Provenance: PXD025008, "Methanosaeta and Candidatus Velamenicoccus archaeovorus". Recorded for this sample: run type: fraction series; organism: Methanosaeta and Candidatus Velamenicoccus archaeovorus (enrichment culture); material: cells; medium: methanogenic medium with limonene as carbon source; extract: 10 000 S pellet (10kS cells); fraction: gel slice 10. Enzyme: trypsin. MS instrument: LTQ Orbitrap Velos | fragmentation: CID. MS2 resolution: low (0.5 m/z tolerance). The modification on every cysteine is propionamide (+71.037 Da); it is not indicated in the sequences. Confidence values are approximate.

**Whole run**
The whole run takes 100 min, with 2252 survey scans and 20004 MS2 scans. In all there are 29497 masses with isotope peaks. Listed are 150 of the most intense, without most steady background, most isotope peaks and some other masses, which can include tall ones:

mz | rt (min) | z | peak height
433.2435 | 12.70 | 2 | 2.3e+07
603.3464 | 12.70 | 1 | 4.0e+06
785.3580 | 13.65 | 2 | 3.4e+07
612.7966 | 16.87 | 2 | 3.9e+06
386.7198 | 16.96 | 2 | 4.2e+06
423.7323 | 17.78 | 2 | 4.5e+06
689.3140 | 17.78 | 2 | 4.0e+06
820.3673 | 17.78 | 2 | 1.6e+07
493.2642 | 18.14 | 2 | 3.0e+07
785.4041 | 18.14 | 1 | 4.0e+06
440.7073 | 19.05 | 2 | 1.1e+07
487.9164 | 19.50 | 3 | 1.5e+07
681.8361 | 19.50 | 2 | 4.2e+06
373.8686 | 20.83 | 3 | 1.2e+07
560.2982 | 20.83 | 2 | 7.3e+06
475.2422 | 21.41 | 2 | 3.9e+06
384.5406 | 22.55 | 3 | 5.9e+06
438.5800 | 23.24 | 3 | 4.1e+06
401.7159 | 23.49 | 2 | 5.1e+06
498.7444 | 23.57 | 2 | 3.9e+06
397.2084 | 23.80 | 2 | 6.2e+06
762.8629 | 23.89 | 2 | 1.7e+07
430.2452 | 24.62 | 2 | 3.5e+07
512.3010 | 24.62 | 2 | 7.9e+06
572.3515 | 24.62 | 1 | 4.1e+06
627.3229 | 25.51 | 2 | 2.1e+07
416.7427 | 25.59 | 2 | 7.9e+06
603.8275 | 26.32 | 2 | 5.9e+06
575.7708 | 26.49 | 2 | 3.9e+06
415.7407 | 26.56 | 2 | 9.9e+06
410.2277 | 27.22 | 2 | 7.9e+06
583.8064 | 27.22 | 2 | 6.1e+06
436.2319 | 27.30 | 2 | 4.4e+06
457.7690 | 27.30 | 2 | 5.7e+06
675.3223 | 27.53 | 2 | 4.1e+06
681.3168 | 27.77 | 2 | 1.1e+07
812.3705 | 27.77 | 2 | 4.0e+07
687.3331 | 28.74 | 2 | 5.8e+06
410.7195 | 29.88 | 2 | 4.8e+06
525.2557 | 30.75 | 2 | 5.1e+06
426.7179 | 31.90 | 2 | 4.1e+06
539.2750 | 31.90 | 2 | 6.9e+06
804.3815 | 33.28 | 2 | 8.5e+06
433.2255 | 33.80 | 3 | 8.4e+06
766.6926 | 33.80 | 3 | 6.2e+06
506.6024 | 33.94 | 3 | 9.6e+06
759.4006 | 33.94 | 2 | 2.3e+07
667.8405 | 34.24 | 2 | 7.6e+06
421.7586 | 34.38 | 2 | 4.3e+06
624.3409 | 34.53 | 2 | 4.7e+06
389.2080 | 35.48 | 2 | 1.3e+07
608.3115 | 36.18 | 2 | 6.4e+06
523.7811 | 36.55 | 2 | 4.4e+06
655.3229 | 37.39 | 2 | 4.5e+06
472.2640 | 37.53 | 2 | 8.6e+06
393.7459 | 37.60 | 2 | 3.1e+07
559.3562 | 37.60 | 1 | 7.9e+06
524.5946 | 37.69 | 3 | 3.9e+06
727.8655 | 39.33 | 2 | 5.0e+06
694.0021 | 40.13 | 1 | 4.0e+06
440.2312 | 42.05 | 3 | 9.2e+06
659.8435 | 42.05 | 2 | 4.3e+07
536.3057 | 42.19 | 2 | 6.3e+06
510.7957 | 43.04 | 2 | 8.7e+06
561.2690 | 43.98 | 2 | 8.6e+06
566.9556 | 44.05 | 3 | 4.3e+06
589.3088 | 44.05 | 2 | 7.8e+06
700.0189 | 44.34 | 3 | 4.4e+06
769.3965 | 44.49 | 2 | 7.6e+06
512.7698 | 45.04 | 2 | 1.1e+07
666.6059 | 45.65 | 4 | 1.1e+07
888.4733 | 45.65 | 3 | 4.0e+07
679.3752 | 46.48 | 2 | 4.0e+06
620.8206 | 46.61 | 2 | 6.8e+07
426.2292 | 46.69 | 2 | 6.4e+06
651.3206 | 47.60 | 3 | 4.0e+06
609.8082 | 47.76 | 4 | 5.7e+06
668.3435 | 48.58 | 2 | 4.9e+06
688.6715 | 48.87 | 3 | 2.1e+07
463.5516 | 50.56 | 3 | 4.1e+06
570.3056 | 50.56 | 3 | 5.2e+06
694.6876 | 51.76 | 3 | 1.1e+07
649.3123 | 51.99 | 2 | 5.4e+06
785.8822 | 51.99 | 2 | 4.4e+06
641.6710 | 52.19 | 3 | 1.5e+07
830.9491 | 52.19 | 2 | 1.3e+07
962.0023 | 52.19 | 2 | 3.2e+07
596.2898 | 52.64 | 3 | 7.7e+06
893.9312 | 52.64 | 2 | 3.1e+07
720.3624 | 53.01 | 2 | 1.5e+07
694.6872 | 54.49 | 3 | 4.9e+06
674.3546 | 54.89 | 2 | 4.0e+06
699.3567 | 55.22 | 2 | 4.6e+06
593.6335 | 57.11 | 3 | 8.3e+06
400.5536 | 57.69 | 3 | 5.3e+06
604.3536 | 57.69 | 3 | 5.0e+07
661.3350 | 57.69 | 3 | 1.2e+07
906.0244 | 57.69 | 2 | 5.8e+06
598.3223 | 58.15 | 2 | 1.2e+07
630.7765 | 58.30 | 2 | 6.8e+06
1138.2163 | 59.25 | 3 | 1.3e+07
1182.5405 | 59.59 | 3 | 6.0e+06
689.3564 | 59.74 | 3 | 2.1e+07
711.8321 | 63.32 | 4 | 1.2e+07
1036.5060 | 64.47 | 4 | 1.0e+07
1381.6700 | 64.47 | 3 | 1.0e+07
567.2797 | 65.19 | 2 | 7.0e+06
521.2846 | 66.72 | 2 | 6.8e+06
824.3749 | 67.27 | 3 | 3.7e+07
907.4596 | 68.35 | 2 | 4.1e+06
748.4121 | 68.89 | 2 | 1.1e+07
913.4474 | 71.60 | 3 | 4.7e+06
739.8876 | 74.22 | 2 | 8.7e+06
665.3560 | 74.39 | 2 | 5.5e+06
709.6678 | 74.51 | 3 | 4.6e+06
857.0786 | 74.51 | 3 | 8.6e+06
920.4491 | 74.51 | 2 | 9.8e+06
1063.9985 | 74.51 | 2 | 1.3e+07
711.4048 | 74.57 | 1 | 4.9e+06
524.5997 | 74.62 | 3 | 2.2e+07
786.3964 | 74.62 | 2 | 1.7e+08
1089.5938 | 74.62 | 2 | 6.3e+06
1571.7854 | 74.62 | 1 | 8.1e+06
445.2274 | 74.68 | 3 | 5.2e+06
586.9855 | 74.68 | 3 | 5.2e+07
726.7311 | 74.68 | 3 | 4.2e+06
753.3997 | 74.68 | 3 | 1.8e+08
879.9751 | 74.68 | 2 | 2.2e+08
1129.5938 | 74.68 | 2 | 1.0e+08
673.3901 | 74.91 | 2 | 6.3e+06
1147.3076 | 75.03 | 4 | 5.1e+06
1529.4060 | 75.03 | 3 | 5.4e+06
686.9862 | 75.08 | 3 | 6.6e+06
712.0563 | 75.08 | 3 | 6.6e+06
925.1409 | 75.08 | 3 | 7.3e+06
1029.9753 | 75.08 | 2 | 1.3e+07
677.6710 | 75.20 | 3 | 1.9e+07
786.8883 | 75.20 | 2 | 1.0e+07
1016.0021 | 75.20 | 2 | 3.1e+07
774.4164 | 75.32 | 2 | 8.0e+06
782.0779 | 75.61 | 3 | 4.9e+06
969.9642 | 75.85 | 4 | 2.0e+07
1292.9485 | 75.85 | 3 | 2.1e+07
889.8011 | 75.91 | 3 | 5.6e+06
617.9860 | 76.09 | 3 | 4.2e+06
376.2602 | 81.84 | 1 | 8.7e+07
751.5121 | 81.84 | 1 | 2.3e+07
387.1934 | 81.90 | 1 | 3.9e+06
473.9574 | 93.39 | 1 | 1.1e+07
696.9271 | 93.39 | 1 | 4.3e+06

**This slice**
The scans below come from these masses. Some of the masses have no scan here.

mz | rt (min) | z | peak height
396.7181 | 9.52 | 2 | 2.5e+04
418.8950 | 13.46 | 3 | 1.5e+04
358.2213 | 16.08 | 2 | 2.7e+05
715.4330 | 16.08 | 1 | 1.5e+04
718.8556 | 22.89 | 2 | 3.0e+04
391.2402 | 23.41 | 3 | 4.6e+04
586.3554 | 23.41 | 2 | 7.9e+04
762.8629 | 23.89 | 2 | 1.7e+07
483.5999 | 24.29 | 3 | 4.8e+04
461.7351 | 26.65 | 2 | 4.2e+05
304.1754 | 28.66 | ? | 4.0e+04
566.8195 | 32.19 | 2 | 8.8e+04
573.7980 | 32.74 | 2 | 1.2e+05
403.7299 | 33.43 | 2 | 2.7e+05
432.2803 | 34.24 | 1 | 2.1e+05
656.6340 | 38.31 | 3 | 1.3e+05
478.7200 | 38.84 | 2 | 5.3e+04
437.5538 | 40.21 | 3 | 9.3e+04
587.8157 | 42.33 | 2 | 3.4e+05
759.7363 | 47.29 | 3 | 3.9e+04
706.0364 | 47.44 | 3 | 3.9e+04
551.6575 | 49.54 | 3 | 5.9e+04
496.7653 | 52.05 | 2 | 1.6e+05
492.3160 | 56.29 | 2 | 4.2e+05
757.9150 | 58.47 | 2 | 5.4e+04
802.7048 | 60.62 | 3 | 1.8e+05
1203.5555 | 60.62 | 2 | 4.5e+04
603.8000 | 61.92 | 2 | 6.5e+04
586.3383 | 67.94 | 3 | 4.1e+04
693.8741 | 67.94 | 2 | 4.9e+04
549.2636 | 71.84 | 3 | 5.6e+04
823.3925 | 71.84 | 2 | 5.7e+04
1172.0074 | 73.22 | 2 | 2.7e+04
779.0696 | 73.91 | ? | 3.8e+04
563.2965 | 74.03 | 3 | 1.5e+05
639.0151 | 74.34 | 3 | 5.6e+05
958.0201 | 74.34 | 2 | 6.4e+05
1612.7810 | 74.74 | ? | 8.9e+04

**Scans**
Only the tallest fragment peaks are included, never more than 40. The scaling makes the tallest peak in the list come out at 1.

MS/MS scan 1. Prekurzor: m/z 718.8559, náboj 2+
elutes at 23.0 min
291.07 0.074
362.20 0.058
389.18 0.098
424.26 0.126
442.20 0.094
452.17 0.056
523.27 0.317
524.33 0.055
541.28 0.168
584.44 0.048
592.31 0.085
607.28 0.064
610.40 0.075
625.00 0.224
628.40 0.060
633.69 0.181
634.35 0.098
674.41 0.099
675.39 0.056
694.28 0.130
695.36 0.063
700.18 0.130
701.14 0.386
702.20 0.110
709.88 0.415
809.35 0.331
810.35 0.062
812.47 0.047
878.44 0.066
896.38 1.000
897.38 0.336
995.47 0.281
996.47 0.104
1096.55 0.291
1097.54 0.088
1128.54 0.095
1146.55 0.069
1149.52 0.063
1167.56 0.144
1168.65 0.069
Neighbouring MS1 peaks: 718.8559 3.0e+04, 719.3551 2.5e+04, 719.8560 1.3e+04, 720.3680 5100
Explained peaks: {"y3 +GSK": 291.07, "y4 +A": 362.20, "y6 +CA": 607.28, "y7 +S": 694.28, "y8 +D": 809.35, "y9 +S": 896.38, "y10 +V": 995.47, "y11 +T": 1096.55, "y12 +A": 1167.56, "y12++": 584.44, "y13++ +V": 633.69, "b5": 442.20, "b6 +V": 541.28, "b7 +S": 628.40, "b12": 1146.55, "y9-H2O": 878.44, "y12-H2O": 1149.52, "y13-H2O++": 625.00, "b5-H2O": 424.26, "b6-H2O": 523.27, "b7-H2O": 610.40, "b9-H2O": 812.47, "b12-H2O": 1128.54, "p-H2O++": 709.88, "y7 isotope": 695.36, "y8 isotope": 810.35, "y9 isotope": 897.38, "y10 isotope": 996.47, "y11 isotope": 1097.54, "y12 isotope": 1168.65}
Suggested sequence: VAVATVSDSCAAGSK 0.99

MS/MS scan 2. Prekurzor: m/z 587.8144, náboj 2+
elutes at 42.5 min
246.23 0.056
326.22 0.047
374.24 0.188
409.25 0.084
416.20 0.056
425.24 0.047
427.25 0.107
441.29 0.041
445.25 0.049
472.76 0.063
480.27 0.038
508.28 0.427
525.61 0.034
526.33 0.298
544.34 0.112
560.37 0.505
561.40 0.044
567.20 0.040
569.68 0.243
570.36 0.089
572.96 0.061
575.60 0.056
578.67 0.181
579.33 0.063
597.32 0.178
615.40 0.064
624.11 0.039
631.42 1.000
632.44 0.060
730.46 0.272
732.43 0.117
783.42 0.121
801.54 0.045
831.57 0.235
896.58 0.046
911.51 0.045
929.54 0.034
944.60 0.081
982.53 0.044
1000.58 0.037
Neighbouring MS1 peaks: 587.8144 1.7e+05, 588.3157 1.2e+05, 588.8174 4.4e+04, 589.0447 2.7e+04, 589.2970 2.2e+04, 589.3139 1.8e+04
Explained peaks: {"y2 +AR": 246.23, "y3 +Q": 374.24, "y4 +W": 560.37, "y5 +A": 631.42, "y6 +V": 730.46, "y7 +T": 831.57, "y7++": 416.20, "y8 +L": 944.60, "y8++": 472.76, "b4": 445.25, "b5 +V": 544.34, "b6 +A": 615.40, "b7 +W": 801.54, "b8 +Q": 929.54, "b9 +A": 1000.58, "b3-H2O": 326.22, "b4-H2O": 427.25, "b5-H2O": 526.33, "b6-H2O": 597.32, "b7-H2O": 783.42, "b8-H2O": 911.51, "b9-H2O": 982.53, "p-H2O++": 578.67, "y4 isotope": 561.40, "y5 isotope": 632.44}
Suggested sequence: ETLTVAWQAR 0.99

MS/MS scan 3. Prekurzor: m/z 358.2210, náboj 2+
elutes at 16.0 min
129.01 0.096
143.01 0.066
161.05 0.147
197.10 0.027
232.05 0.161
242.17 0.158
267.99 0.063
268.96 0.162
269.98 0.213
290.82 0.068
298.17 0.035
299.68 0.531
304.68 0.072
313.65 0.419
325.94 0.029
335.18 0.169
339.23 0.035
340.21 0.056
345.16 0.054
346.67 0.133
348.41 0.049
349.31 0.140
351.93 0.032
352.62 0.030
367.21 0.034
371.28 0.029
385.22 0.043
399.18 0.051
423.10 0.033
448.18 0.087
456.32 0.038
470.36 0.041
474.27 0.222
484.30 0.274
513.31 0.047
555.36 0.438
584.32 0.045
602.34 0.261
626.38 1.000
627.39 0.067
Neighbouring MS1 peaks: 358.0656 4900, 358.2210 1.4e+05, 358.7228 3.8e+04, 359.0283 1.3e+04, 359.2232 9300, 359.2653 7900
Explained peaks: {"y2 +AA": 161.05, "y3 +A": 232.05, "y4 +I": 345.16, "y5 +E": 474.27, "y6 +K": 602.34, "b2 +IK": 242.17, "b3 +E": 371.28, "b4 +I": 484.30, "b5 +A": 555.36, "b6 +A": 626.38, "b6++": 313.65, "y2-H2O": 143.01, "y6-H2O": 584.32, "p-H2O++": 349.31, "b6 isotope": 627.39}
Suggested sequence: IKEIAAA 0.99

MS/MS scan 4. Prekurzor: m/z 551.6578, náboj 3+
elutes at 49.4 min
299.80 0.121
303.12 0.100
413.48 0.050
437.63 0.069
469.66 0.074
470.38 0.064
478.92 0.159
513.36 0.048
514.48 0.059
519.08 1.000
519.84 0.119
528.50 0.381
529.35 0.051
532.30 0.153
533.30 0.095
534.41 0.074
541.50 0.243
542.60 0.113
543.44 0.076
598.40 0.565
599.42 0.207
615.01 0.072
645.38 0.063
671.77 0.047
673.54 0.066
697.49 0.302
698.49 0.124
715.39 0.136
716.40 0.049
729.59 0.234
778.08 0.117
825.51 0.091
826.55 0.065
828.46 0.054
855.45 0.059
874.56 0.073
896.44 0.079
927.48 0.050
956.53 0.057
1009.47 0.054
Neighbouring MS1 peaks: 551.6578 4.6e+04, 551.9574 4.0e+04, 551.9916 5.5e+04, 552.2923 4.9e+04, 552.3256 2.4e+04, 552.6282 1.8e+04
Explained peaks: {"y6": 598.40, "y6++": 299.80, "y7 +V": 697.49, "y8 +Q": 825.51, "b7": 715.39, "b8 +I": 828.46, "b9 +Q": 956.53, "b9++": 478.92, "b10++ +V": 528.50, "y6 isotope": 599.42, "y7 isotope": 698.49, "b7 isotope": 716.40}
Suggested sequence: KAGETVEIQVPAGILK 0.90

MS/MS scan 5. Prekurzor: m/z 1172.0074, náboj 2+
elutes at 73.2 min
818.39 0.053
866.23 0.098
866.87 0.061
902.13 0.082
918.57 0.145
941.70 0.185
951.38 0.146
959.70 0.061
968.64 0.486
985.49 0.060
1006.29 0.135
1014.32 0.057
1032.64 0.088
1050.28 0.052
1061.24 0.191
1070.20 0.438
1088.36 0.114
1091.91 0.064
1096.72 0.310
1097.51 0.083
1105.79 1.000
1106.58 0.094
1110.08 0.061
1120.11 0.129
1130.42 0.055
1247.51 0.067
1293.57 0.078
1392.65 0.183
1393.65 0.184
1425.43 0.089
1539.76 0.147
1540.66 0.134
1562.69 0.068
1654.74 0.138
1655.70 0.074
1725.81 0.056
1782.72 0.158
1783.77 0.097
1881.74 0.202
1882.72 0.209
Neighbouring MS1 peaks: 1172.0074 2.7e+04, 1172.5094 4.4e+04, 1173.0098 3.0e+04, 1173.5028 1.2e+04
Explained peaks: {"y8": 951.38, "y9 +V": 1050.28, "y12 +PDY": 1425.43, "y13 +H": 1562.69, "y14 +Y": 1725.81, "y16++ +PL": 968.64, "b7": 918.57, "b9 +PD": 1130.42, "b10 +Y": 1293.57, "b11 +V": 1392.65, "b12 +F": 1539.76, "b13 +D": 1654.74, "b14 +Q": 1782.72, "b15 +V": 1881.74, "b15++": 941.70, "b16++ +E": 1006.29, "b17++ +Q": 1070.20, "y16-H2O++": 959.70, "b18-H2O++": 1096.72, "b18++ or y18-H2O++": 1105.79, "b11 isotope": 1393.65, "b12 isotope": 1540.66, "b13 isotope": 1655.70, "b14 isotope": 1783.77, "b15 isotope": 1882.72}
Suggested sequence: DYEPLYHPDYVFDQVEQAD 0.99

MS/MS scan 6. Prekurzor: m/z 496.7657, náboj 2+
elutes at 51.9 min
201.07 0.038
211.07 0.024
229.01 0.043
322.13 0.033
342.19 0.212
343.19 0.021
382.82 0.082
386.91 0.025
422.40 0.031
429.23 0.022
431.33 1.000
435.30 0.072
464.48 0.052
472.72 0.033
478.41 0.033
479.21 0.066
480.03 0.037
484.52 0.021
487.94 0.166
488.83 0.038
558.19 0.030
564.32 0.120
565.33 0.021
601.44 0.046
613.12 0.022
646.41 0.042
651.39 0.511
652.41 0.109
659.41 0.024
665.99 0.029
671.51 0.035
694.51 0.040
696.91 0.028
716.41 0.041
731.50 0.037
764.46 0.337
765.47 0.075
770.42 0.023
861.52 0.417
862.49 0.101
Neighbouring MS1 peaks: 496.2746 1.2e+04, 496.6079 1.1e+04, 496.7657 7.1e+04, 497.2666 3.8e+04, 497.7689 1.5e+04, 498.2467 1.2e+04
Explained peaks: {"y2 +FR": 322.13, "y3 +I": 435.30, "y4 +E": 564.32, "y5 +S": 651.39, "y6 +I": 764.46, "y6++": 382.82, "y7 +P": 861.52, "y7++": 431.33, "b2 +MP": 229.01, "b3 +I": 342.19, "b4 +S": 429.23, "b5 +E": 558.19, "b6 +I": 671.51, "b2-H2O": 211.07, "a2": 201.07, "p-H2O++": 487.94, "y4 isotope": 565.33, "y5 isotope": 652.41, "y6 isotope": 765.47, "y7 isotope": 862.49}
Suggested sequence: MPISEIFR 0.99

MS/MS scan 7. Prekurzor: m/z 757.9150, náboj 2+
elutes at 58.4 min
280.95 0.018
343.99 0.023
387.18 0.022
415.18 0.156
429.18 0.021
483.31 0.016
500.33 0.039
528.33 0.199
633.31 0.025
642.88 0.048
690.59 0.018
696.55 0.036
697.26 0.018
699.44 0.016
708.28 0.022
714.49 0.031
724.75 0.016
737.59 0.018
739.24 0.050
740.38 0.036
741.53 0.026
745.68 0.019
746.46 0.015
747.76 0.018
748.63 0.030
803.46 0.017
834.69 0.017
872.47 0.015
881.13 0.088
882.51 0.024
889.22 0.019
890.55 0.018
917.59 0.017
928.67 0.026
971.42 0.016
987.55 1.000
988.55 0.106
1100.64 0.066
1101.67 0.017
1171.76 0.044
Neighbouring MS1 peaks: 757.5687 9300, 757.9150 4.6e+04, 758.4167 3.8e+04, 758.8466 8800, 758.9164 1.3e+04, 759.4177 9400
Explained peaks: {"y5": 633.31, "y9": 987.55, "y10 +I": 1100.64, "y11 +A": 1171.76, "y12++ +I": 642.88, "b4": 415.18, "b5 +I": 528.33, "b9": 882.51, "y8-H2O": 872.47, "a4": 387.18, "a5": 500.33, "y9 isotope": 988.55, "y10 isotope": 1101.67}
Suggested sequence: MVIAIPSGITEVER 0.99

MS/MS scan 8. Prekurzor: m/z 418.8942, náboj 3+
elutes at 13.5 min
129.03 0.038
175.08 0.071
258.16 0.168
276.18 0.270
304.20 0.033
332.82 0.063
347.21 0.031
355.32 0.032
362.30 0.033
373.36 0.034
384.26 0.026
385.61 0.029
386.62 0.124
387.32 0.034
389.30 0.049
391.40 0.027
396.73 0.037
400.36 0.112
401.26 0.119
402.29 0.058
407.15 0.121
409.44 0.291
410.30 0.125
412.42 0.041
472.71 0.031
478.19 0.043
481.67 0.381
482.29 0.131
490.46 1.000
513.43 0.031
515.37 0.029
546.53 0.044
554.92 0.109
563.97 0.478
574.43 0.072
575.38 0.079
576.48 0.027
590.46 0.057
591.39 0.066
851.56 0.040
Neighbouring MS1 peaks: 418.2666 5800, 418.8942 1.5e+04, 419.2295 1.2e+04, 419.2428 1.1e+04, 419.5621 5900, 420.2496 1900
Explained peaks: {"y2 +EK": 276.18, "y4 +SD": 478.19, "y5 +L": 591.39, "y9++": 515.37, "y10++ +P": 563.97, "b6++": 332.82, "b7++ +L": 389.30, "b9++ +SD": 490.46, "y1-H2O": 129.03, "y2-H2O": 258.16, "b9-H2O++ or b9-NH3++": 481.67, "b10++ or y10-H2O++": 554.92}
Suggested sequence: KPTISHLSDEK 0.99

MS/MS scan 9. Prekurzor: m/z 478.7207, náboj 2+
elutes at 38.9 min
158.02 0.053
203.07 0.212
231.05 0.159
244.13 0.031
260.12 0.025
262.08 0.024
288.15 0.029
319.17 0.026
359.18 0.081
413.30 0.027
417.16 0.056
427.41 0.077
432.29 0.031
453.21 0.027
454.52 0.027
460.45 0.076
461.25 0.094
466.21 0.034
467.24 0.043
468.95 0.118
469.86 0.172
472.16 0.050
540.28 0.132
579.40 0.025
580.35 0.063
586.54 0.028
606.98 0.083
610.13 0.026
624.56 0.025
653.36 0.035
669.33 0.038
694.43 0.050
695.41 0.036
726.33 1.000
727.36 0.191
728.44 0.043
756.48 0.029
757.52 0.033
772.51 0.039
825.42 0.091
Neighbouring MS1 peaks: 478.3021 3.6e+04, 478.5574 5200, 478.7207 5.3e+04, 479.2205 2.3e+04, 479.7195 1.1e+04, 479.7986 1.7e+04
Explained peaks: {"y3 +MFR": 453.21, "y4 +S": 540.28, "y5 +E": 669.33, "y6 +G": 726.33, "y7 +V": 825.42, "y7++": 413.30, "b2 +MV": 231.05, "b3 +G": 288.15, "b4 +E": 417.16, "y1-NH3": 158.02, "a2": 203.07, "a3": 260.12, "p-H2O++": 469.86, "y6 isotope": 727.36}
Suggested sequence: MVGESMFR 0.99

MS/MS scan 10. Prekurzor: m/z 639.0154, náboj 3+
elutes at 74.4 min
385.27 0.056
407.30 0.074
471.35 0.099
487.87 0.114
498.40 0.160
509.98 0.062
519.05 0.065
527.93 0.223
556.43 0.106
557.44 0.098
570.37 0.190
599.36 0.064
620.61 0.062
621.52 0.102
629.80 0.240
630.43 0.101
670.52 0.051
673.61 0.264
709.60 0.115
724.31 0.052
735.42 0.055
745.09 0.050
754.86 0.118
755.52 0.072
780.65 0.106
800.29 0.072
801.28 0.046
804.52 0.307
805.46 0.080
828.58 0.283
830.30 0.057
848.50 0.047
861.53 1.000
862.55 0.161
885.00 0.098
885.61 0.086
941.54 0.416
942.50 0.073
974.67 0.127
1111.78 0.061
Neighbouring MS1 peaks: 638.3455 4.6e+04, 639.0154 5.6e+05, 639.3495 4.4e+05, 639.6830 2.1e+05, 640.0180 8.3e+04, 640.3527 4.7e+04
Explained peaks: {"y3 +FLK": 407.30, "y4 +Y": 570.37, "y6 +YA": 804.52, "y7 +G": 861.53, "y8 +L": 974.67, "y8++": 487.87, "y13++": 709.60, "y16++ +GAI": 830.30, "b5": 385.27, "b6 +I": 498.40, "b7 +T": 599.36, "b11": 941.54, "b11++": 471.35, "b12++ +L": 527.93, "b13 +G": 1111.78, "b13++": 556.43, "b15++ +YA": 673.61, "b16++ +Y": 754.86, "b18++ +FL": 885.00, "b12-H2O++": 519.05, "b10 or b17++": 828.58, "y6 isotope": 805.46, "y7 isotope": 862.55, "b11 isotope": 942.50}
Suggested sequence: AGQGAITTAGILGYAYFLK 0.99

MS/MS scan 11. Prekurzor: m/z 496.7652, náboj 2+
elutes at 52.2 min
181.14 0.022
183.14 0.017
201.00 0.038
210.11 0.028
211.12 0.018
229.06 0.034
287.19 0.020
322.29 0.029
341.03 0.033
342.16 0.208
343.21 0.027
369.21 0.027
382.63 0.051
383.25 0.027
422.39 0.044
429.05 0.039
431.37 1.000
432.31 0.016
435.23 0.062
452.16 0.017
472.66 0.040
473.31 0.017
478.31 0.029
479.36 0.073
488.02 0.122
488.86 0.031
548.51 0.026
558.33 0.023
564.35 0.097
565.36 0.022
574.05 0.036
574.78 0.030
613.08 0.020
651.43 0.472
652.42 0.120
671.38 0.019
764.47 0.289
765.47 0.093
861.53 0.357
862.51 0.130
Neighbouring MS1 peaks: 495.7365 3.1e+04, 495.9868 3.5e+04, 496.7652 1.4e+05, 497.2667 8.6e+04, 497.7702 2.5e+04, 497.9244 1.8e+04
The same precursor as scan 6 and at about the same time. The peaks in common include scan 6's b6, y2, y3, y4, y5, y6, y7 and y7++.
Explained peaks: {"y2 +FR": 322.29, "y3 +I": 435.23, "y4 +E": 564.35, "y5 +S": 651.43, "y6 +I": 764.47, "y7 +P": 861.53, "y7++": 431.37, "b2 +MP": 229.06, "b3 +I": 342.16, "b5 +SE": 558.33, "b6 +I": 671.38, "a2": 201.00, "p-H2O++": 488.02, "y4 isotope": 565.36, "y5 isotope": 652.42, "y6 isotope": 765.47, "y7 isotope": 862.51}
Suggested sequence: MPISEIFR 0.99

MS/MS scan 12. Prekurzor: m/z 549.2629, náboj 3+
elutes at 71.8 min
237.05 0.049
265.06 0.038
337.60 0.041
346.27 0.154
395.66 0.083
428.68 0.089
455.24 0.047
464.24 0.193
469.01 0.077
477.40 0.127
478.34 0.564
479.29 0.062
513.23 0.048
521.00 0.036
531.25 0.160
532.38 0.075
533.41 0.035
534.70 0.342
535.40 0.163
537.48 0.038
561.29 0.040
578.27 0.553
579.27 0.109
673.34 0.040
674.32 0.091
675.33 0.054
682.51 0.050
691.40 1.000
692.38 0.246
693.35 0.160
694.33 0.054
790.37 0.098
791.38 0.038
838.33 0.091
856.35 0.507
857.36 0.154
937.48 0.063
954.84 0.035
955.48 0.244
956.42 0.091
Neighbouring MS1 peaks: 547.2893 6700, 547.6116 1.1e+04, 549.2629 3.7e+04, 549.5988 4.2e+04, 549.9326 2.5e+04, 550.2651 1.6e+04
Explained peaks: {"y4": 464.24, "y6 +LN": 691.40, "y6++": 346.27, "y7 +V": 790.37, "y7++": 395.66, "y8++ +Y": 477.40, "b2 +TY": 265.06, "b7": 856.35, "b7++": 428.68, "b8 +V": 955.48, "b8++": 478.34, "y6-H2O": 673.34, "y6-NH3": 674.32, "y12-H2O++": 682.51, "b7-H2O": 838.33, "b8-H2O": 937.48, "a2": 237.05, "y9++ or b9++": 534.70, "y5 or b5": 578.27, "y6 isotope": 692.38, "y7 isotope": 791.38, "b7 isotope": 857.36, "b8 isotope": 956.42}
Suggested sequence: TYDVVDYVLNGEMK 0.99

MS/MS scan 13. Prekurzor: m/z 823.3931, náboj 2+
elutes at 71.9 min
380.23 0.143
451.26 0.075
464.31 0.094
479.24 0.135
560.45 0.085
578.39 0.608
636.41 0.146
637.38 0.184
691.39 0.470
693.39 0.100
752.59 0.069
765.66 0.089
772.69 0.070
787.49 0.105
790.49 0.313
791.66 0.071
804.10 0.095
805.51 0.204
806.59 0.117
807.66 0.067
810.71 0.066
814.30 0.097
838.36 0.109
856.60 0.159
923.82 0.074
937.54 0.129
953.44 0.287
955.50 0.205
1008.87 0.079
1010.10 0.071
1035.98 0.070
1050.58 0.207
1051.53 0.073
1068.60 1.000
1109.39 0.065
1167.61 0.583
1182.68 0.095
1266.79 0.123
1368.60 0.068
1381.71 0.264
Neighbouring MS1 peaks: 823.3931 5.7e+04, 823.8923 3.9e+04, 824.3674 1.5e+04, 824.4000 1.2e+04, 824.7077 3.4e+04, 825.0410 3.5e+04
Same neutral mass as scan 12, at another charge and at about the same time. Recurring here: that scan's b7, b8, y4, y6 and y7.
Explained peaks: {"y4": 464.31, "y6 +LN": 691.39, "y7 +V": 790.49, "y8 +Y": 953.44, "y9 +D": 1068.60, "y10 +V": 1167.61, "y11 +V": 1266.79, "y12 +D": 1381.71, "b3 +TYD": 380.23, "b4 +V": 479.24, "b6 +VD": 693.39, "b7 +Y": 856.60, "b8 +V": 955.50, "b10 +LN": 1182.68, "b12 +GE": 1368.60, "b5-H2O": 560.45, "b7-H2O": 838.36, "b8-H2O": 937.54, "a4": 451.26, "y5 or b5": 578.39, "b9-H2O or y9-H2O": 1050.58, "p-H2O++": 814.30, "y7 isotope": 791.66}
Suggested sequence: TYDVVDYVLNGEMK 0.99

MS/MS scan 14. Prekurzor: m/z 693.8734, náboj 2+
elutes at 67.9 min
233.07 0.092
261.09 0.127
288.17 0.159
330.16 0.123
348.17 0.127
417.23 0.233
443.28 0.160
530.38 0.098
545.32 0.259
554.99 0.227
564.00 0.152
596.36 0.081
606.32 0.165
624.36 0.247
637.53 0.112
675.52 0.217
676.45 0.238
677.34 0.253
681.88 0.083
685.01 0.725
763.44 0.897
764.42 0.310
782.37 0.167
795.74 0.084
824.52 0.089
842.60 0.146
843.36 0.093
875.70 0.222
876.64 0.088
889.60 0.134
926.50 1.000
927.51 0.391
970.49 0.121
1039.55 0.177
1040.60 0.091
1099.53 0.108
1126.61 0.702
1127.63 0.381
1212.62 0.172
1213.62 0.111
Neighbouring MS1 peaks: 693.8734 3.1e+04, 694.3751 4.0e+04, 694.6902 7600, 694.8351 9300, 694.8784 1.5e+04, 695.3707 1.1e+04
Explained peaks: {"y2 +IR": 288.17, "y3 +E": 417.23, "y4 +Q": 545.32, "y6 +AF": 763.44, "y7 +Y": 926.50, "y8 +L": 1039.55, "y9 +S": 1126.61, "y9++": 564.00, "y10++ +F": 637.53, "b2 +IF": 261.09, "b3 +S": 348.17, "b5 +LY": 624.36, "b7 +AF": 842.60, "b8 +Q": 970.49, "b9 +E": 1099.53, "b10 +I": 1212.62, "y9-H2O++": 554.99, "b3-H2O": 330.16, "b4-H2O": 443.28, "b5-H2O": 606.32, "b6-H2O": 677.34, "b7-H2O": 824.52, "a2": 233.07, "a5": 596.36, "p-H2O++": 685.01, "y6 isotope": 764.42, "y7 isotope": 927.51, "y8 isotope": 1040.60, "y9 isotope": 1127.63, "b10 isotope": 1213.62}
Suggested sequence: IFSLYAFQEIR 0.99

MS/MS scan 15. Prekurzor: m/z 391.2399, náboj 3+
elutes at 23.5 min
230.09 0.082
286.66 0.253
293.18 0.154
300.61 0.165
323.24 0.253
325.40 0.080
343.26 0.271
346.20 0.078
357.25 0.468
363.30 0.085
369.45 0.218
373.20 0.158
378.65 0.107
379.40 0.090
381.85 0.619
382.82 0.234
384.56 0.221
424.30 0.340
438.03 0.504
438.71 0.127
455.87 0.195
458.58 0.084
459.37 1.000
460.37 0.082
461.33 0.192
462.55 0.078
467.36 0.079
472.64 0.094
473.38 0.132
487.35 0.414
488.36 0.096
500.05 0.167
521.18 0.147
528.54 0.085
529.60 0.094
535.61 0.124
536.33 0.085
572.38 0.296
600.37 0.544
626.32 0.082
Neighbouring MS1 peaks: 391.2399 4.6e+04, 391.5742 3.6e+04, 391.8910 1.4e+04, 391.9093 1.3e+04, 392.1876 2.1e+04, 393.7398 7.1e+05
Explained peaks: {"y3 +QAK": 346.20, "y4 +L": 459.37, "y5 +I": 572.38, "y5++": 286.66, "y6++ +L": 343.26, "b4": 487.35, "b5 +L": 600.37, "b6++ +I": 357.25, "y4 isotope": 460.37, "b4 isotope": 488.36}
Suggested sequence: KTEQLILQAK 0.98

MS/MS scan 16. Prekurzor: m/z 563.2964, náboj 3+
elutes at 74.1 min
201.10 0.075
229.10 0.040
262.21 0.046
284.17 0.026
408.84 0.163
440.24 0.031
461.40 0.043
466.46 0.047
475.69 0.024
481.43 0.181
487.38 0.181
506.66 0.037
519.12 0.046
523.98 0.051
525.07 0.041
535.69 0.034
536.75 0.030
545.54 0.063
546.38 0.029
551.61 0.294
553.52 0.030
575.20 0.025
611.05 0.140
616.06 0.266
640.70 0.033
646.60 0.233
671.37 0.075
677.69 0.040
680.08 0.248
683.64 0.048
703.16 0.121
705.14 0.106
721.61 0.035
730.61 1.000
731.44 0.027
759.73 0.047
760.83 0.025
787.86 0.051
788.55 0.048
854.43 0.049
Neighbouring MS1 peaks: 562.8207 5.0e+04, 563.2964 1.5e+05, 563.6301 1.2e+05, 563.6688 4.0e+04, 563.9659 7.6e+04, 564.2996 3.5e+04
Explained peaks: {"y2 +DK": 262.21, "y5 +AIE": 575.20, "y6 +K": 703.16, "y7++ +I": 408.84, "y8++ +D": 466.46, "y9++ +D": 523.98, "y11++ +LA": 616.06, "y12++ +Q": 680.08, "y13++ +T": 730.61, "b2 +DL": 229.10, "y13-H2O+++": 481.43, "b4-H2O": 440.24, "b8-H2O": 854.43, "b13-H2O++": 705.14, "a2": 201.10, "y13+++ or y4-NH3": 487.38}
Suggested sequence: DLTQLADDIKAIEDK 0.99

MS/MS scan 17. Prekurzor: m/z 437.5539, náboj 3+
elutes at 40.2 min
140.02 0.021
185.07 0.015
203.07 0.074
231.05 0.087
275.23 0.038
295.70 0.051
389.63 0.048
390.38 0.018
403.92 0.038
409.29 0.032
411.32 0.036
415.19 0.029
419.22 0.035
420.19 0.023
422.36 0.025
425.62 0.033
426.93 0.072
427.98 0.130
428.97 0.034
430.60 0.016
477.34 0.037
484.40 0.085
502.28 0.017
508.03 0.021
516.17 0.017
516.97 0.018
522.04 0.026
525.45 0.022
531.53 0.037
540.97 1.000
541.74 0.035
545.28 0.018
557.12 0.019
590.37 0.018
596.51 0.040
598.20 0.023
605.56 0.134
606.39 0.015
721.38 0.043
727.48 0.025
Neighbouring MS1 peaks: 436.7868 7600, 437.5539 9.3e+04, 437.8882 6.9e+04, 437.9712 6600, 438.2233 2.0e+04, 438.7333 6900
Explained peaks: {"y2 +KK": 275.23, "y4 +SD": 477.34, "y5 +I": 590.37, "y5++": 295.70, "y7++ +FD": 426.93, "y8++ +D": 484.40, "y9++ +I": 540.97, "y10++ +E": 605.56, "b2 +TE": 231.05, "b6": 721.38, "a2": 203.07}
Suggested sequence: TEIDFDISDKK 0.99

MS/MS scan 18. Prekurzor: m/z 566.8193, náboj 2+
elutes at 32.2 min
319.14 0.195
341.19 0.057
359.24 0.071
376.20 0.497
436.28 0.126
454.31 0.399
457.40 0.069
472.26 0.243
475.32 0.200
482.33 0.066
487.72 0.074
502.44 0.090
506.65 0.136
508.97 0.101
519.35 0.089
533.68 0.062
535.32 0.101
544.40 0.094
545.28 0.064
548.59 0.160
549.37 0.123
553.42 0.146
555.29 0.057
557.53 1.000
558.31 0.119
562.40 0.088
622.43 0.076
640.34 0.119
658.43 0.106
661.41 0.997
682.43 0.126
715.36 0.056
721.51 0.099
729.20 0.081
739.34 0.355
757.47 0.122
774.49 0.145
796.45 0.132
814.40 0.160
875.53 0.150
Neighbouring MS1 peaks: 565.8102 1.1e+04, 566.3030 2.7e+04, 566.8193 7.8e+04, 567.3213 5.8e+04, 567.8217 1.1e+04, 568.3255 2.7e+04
Explained peaks: {"y3 +SGR": 319.14, "y4 +G": 376.20, "y5 +V": 475.32, "y6 +S": 562.40, "y7 +V": 661.41, "y8 +I": 774.49, "y9 +T": 875.53, "y10++ +V": 487.72, "b5": 472.26, "b7 +VS": 658.43, "b8 +V": 757.47, "b9 +G": 814.40, "y5-H2O": 457.40, "b4-H2O": 341.19, "b5-H2O": 454.31, "b6-H2O": 553.42, "b7-H2O": 640.34, "b9-H2O": 796.45, "p-H2O++": 557.53}
Suggested sequence: ASVTIVSVGSGR 0.99

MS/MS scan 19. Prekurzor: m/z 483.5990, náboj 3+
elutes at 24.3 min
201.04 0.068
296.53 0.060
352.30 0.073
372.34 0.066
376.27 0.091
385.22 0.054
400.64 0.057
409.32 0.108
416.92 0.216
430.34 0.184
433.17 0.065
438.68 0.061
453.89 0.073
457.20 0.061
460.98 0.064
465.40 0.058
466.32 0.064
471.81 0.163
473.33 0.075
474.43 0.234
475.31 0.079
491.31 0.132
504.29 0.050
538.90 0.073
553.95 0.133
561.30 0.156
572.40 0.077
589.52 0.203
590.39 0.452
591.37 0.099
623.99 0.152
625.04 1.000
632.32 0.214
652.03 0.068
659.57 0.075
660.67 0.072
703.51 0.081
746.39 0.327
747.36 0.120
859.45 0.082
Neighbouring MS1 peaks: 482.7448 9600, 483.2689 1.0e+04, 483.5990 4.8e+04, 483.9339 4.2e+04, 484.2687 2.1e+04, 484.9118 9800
Explained peaks: {"y3 +KTK": 376.27, "y4 +D": 491.31, "y5 +V": 590.39, "y6 +L": 703.51, "y6++": 352.30, "y7++ +N": 409.32, "b3 +RFE": 433.17, "b4 +A": 504.29, "b5 +G": 561.30, "b6 +A": 632.32, "b7 +N": 746.39, "b8 +L": 859.45, "b8++": 430.34, "b12++": 652.03, "y5-H2O": 572.40, "y5 isotope": 591.37, "b7 isotope": 747.36}
Suggested sequence: RFEAGANLVDKTK 0.99

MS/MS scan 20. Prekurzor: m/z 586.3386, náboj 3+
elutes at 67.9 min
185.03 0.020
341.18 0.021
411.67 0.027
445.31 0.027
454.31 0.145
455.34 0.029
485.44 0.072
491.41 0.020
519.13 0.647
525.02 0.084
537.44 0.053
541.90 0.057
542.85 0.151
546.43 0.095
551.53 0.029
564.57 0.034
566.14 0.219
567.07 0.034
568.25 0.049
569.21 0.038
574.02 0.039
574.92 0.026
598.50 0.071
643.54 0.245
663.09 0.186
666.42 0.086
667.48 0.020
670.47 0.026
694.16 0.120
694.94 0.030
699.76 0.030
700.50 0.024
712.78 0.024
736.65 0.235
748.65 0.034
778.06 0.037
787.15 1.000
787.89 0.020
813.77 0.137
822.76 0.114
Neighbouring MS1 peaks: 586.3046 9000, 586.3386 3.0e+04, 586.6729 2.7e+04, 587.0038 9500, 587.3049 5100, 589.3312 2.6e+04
Explained peaks: {"y3 +PPK": 341.18, "y4 +I": 454.31, "y6 +PD": 666.42, "y7++ +R": 411.67, "y9++ +LF": 541.90, "y10++ +L": 598.50, "y11++ +E": 663.09, "y12++ +F": 736.65, "y13++ +T": 787.15, "y13+++": 525.02, "y14++ +A": 822.76, "b2 +LA": 185.03, "b9++": 546.43, "y13-H2O+++": 519.13, "y14-H2O+++": 542.85, "b11-H2O++": 643.54, "y4 isotope": 455.34, "y6 isotope": 667.48}
Suggested sequence: LATFELLFRPDIPPK 0.99

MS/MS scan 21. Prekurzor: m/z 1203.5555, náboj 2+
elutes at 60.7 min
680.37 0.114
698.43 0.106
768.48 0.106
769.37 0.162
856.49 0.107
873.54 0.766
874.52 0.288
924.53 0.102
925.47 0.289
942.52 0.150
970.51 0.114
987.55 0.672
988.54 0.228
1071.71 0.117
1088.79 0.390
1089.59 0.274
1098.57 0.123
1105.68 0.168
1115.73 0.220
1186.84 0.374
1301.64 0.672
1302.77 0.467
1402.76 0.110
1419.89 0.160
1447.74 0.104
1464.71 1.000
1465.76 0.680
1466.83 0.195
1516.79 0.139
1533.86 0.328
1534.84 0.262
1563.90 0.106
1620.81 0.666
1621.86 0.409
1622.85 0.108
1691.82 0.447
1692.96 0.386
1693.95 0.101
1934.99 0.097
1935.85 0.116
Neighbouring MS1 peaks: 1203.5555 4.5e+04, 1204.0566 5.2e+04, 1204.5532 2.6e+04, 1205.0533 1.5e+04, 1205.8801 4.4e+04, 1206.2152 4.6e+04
Explained peaks: {"y8": 873.54, "y9 +N": 987.55, "y10 +Q": 1115.73, "y11 +W": 1301.64, "y12 +Y": 1464.71, "y13 +V": 1563.90, "y14 +G": 1620.81, "y15 +A": 1691.82, "y17 +GW": 1934.99, "b9": 942.52, "b10 +Y": 1105.68, "b13 +WQN": 1533.86, "y8-NH3": 856.49, "y9-NH3": 970.51, "y10-NH3": 1098.57, "y12-NH3": 1447.74, "b6-NH3": 698.43, "b7-H2O": 768.48, "b7-NH3": 769.37, "b9-H2O": 924.53, "b9-NH3": 925.47, "b12-NH3": 1402.76, "b13-NH3": 1516.79, "y8 isotope": 874.52, "y9 isotope": 988.54, "y11 isotope": 1302.77, "y12 isotope": 1465.76, "b13 isotope": 1534.84, "y14 isotope": 1621.86, "y15 isotope": 1692.96, "y17 isotope": 1935.85}
Suggested sequence: TQNQGWAGVYWQNPANNWGSK 0.99

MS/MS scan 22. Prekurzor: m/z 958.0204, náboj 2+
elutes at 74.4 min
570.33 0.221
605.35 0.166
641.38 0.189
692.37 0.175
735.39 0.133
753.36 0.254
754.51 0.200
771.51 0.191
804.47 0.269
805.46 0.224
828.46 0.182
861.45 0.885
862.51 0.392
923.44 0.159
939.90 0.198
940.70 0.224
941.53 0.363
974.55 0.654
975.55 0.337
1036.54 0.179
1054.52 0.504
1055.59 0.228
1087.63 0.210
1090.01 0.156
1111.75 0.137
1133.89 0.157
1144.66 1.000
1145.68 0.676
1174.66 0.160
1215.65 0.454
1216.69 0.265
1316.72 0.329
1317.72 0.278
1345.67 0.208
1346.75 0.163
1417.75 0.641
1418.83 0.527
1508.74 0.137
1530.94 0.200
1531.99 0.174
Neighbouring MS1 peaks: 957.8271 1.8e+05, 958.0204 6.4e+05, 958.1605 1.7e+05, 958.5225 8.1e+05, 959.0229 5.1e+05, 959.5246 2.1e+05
The same neutral mass as scan 10, at another charge and at about the same time. Shared peaks include that scan's b11, b13, y4, y6, y7 and y8.
Explained peaks: {"y4": 570.33, "y5 +A": 641.38, "y6 +Y": 804.47, "y7 +G": 861.45, "y8 +L": 974.55, "y9 +I": 1087.63, "y10 +G": 1144.66, "y11 +A": 1215.65, "y12 +T": 1316.72, "y13 +T": 1417.75, "y14 +I": 1530.94, "b9": 771.51, "b10 +G": 828.46, "b11 +I": 941.53, "b12 +L": 1054.52, "b13 +G": 1111.75, "b15 +YA": 1345.67, "b16 +Y": 1508.74, "b9-H2O": 753.36, "b11-H2O": 923.44, "b12-H2O": 1036.54, "y7 isotope": 862.51, "y8 isotope": 975.55, "b12 isotope": 1055.59, "y10 isotope": 1145.68, "y11 isotope": 1216.69, "y12 isotope": 1317.72, "b15 isotope": 1346.75, "y13 isotope": 1418.83, "y14 isotope": 1531.99}
Suggested sequence: AGQGAITTAGILGYAYFLK 0.99

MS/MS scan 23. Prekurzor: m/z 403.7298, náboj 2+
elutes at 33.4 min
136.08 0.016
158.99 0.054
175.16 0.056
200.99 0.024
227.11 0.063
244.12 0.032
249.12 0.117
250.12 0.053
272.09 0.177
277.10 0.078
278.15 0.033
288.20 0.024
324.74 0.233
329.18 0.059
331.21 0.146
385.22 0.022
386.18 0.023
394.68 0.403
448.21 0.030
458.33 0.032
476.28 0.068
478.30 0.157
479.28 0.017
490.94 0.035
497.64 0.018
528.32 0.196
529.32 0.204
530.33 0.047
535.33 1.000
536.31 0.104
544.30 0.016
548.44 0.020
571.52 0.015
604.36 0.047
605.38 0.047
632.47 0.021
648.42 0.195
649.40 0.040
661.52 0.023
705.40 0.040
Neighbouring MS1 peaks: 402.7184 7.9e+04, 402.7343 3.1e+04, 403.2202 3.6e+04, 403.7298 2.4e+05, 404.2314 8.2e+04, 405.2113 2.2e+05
Explained peaks: {"y1 +R": 175.16, "y3 +GV": 331.21, "y4 +F": 478.30, "y5 +G": 535.33, "y6 +I": 648.42, "y6++": 324.74, "y7 +G": 705.40, "b2 +TG": 158.99, "b3 +I": 272.09, "b4 +G": 329.18, "b5 +F": 476.28, "b7 +GV": 632.47, "b5-H2O": 458.33, "a3": 244.12, "a7": 604.36, "p-H2O++": 394.68, "y4 isotope": 479.28, "y5 isotope": 536.31, "y6 isotope": 649.40}
Suggested sequence: TGIGFGVR 0.99

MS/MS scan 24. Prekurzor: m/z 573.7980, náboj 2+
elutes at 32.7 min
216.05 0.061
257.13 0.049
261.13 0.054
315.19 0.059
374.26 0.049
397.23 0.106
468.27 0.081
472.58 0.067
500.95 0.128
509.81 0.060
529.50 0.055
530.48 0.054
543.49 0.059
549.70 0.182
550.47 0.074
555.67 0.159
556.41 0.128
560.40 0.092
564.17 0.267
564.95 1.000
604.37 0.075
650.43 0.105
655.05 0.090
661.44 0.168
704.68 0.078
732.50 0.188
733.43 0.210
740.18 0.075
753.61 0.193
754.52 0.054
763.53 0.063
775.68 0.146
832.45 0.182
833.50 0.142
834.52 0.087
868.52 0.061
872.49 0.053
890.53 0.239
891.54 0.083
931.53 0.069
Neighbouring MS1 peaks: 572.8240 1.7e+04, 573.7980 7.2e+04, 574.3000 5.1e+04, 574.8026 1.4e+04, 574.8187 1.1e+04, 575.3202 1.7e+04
Explained peaks: {"y3 +GGK": 261.13, "y4 +L": 374.26, "y5 +W": 560.40, "y6 +T": 661.44, "y7 +A": 732.50, "y8 +T": 833.50, "y9 +G": 890.53, "y11++ +GA": 509.81, "b4": 257.13, "y5-NH3": 543.49, "y9-H2O": 872.49, "b6-H2O": 397.23, "b7-H2O": 468.27, "b10-H2O": 868.52, "p-H2O++": 564.95, "y8 isotope": 834.52, "y9 isotope": 891.54}
Suggested sequence: AGGAGTATWLGGK 0.99

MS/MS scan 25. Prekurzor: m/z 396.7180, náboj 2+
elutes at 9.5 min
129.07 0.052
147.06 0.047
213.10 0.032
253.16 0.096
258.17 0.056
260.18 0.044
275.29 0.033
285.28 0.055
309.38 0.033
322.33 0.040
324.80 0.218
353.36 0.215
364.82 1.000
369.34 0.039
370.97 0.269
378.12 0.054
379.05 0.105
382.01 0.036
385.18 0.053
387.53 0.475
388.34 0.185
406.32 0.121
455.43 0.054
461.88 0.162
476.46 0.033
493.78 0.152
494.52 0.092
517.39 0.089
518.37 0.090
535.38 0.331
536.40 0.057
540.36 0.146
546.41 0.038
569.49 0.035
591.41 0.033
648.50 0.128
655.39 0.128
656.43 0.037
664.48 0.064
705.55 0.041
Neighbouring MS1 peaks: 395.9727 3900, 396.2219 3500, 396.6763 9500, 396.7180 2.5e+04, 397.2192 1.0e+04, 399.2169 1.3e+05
Explained peaks: {"y1 +K": 147.06, "y2 +K": 275.29, "y3 +M": 406.32, "y4 +E": 535.38, "y5 +L": 648.50, "y5++": 324.80, "y6 +G": 705.55, "y6++": 353.36, "b5": 518.37, "y4-H2O": 517.39, "b4-H2O": 369.34, "p-H2O++": 387.53, "y4 isotope": 536.40}
Suggested sequence: SGLEMKK 0.99

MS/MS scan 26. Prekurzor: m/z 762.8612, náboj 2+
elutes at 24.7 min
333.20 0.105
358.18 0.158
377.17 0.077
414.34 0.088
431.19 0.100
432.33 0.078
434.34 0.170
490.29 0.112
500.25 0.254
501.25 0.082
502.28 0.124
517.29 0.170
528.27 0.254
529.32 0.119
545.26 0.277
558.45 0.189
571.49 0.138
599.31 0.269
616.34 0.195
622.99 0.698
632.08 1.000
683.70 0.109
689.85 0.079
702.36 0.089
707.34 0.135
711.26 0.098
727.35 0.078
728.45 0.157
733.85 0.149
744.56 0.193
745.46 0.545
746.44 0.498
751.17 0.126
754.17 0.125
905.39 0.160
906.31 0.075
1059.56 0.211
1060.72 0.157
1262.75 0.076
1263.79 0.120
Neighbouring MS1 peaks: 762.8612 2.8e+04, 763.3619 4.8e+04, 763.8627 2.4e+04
Explained peaks: no assignments
Suggested sequence: unknown

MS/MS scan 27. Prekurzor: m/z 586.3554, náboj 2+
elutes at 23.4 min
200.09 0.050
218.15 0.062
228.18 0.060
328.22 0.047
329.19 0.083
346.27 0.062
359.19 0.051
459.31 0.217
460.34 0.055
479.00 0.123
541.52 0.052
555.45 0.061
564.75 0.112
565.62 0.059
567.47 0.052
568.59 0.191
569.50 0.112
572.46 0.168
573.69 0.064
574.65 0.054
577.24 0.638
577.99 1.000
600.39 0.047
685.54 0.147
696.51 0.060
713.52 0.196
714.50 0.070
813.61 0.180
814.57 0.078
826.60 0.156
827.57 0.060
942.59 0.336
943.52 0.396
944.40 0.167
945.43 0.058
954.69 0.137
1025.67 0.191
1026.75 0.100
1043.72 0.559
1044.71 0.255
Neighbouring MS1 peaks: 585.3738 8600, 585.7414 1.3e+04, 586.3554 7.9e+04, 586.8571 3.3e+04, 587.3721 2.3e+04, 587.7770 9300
Same neutral mass as scan 15, in a different charge state and at about the same time. The peaks in common include scan 15's b5, y3 and y5.
Explained peaks: {"y2 +AK": 218.15, "y3 +Q": 346.27, "y5 +IL": 572.46, "y6 +L": 685.54, "y7 +Q": 813.61, "y8 +E": 942.59, "y9 +T": 1043.72, "b3 +KTE": 359.19, "b5 +QL": 600.39, "b6 +I": 713.52, "b7 +L": 826.60, "b8 +Q": 954.69, "b9 +A": 1025.67, "y3-H2O": 328.22, "y3-NH3": 329.19, "y5-NH3": 555.45, "b6-NH3": 696.51, "y4 or a4": 459.31, "p-H2O++": 577.24, "b6 isotope": 714.50, "y7 isotope": 814.57, "b7 isotope": 827.57, "b9 isotope": 1026.75, "y9 isotope": 1044.71}
Suggested sequence: KTEQLILQAK 0.99

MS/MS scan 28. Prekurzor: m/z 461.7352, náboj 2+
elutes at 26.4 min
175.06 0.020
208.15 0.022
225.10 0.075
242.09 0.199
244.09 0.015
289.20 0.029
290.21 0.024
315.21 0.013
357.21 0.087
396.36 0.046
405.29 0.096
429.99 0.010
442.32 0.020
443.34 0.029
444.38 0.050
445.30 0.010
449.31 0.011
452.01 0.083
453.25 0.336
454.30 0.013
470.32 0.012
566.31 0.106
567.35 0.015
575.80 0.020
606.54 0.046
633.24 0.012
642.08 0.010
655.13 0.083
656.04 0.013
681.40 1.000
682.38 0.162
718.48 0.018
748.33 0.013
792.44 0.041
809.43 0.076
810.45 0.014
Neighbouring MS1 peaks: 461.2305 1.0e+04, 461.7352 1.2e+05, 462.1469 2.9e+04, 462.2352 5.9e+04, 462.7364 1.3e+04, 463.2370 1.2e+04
Explained peaks: {"y2 +DR": 290.21, "y4 +LY": 566.31, "y5 +D": 681.40, "y6 +Q": 809.43, "y6++": 405.29, "b2 +IQ": 242.09, "b3 +D": 357.21, "b4 +L": 470.32, "y6-NH3": 792.44, "y6-H2O++": 396.36, "b2-NH3": 225.10, "y4 isotope": 567.35, "y5 isotope": 682.38, "y6 isotope": 810.45}
Suggested sequence: IQDLYDR 0.99

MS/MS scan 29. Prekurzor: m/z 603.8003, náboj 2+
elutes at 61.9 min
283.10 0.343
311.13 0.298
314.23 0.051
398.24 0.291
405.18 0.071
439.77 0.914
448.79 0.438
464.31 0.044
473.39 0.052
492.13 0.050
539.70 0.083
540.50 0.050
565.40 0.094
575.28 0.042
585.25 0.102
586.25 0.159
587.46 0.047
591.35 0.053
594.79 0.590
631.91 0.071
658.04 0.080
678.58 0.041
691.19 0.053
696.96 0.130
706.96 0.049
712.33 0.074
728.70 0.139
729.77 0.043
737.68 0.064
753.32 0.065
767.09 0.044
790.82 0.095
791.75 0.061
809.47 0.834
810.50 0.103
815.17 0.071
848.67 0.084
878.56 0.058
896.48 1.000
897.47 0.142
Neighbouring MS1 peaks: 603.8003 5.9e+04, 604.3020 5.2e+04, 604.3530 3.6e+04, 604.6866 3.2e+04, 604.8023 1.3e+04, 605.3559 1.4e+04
Explained peaks: {"y4": 464.31, "y5 +T": 565.40, "y6 +F": 712.33, "y7 +P": 809.47, "y7++": 405.18, "y8 +S": 896.48, "y8++": 448.79, "b2 +YF": 311.13, "b3 +S": 398.24, "y8-H2O": 878.56, "y8-H2O++": 439.77, "a2 or y5++": 283.10, "p-H2O++": 594.79, "y7 isotope": 810.50, "y8 isotope": 897.47}
Suggested sequence: YFSPFTFAAR 0.99

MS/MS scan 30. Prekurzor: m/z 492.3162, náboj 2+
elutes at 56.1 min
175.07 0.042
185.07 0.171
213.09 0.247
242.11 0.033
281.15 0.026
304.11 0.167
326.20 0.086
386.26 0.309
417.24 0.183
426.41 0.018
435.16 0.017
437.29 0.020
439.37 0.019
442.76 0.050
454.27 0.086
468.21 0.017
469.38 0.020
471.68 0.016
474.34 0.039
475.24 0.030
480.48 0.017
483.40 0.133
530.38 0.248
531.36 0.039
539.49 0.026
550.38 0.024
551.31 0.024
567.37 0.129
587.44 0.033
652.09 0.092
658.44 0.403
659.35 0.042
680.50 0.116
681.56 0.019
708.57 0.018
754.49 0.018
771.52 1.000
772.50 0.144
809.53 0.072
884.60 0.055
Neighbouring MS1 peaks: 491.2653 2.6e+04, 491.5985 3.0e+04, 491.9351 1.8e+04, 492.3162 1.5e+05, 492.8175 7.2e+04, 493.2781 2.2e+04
Explained peaks: {"y1 +R": 175.07, "y2 +E": 304.11, "y3 +L": 417.24, "y4 +L": 530.38, "y5 +Q": 658.44, "y6 +L": 771.52, "y6++": 386.26, "y7 +L": 884.60, "y7++": 442.76, "b2 +VL": 213.09, "b3 +L": 326.20, "b4 +Q": 454.27, "b5 +L": 567.37, "b6 +L": 680.50, "b7 +E": 809.53, "y6-NH3": 754.49, "b4-NH3": 437.29, "b5-NH3": 550.38, "a2": 185.07, "p-H2O++": 483.40, "y4 isotope": 531.36, "y5 isotope": 659.35, "b6 isotope": 681.56, "y6 isotope": 772.50}
Suggested sequence: VLLQLLER 0.99

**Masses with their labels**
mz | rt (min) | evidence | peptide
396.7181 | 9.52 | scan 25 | SGLEMKK
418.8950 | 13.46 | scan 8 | KPTISHLSDEK
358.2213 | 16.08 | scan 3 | IKEIAAA
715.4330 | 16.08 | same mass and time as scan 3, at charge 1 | IKEIAAA
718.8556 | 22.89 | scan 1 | VAVATVSDSCAAGSK
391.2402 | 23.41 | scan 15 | KTEQLILQAK
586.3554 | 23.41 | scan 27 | KTEQLILQAK
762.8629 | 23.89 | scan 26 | unknown
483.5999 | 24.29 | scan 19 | RFEAGANLVDKTK
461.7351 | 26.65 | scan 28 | IQDLYDR
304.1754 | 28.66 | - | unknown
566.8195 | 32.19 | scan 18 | ASVTIVSVGSGR
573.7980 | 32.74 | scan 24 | AGGAGTATWLGGK
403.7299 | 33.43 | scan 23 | TGIGFGVR
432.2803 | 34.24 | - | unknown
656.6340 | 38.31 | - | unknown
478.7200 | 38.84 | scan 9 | MVGESMFR
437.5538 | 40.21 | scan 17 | TEIDFDISDKK
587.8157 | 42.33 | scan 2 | ETLTVAWQAR
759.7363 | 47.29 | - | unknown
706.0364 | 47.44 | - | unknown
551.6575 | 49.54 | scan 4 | KAGETVEIQVPAGILK
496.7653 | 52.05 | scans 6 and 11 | MPISEIFR
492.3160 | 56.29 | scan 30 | VLLQLLER
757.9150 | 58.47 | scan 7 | MVIAIPSGITEVER
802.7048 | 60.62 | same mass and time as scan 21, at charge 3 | TQNQGWAGVYWQNPANNWGSK
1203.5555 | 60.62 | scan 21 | TQNQGWAGVYWQNPANNWGSK
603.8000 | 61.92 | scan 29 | YFSPFTFAAR
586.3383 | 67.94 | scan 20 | LATFELLFRPDIPPK
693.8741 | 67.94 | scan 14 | IFSLYAFQEIR
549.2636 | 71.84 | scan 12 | TYDVVDYVLNGEMK
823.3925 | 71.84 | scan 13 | TYDVVDYVLNGEMK
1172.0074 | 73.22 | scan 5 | DYEPLYHPDYVFDQVEQAD
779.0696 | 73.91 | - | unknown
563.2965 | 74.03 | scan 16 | DLTQLADDIKAIEDK
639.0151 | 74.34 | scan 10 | AGQGAITTAGILGYAYFLK
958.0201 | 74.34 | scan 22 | AGQGAITTAGILGYAYFLK
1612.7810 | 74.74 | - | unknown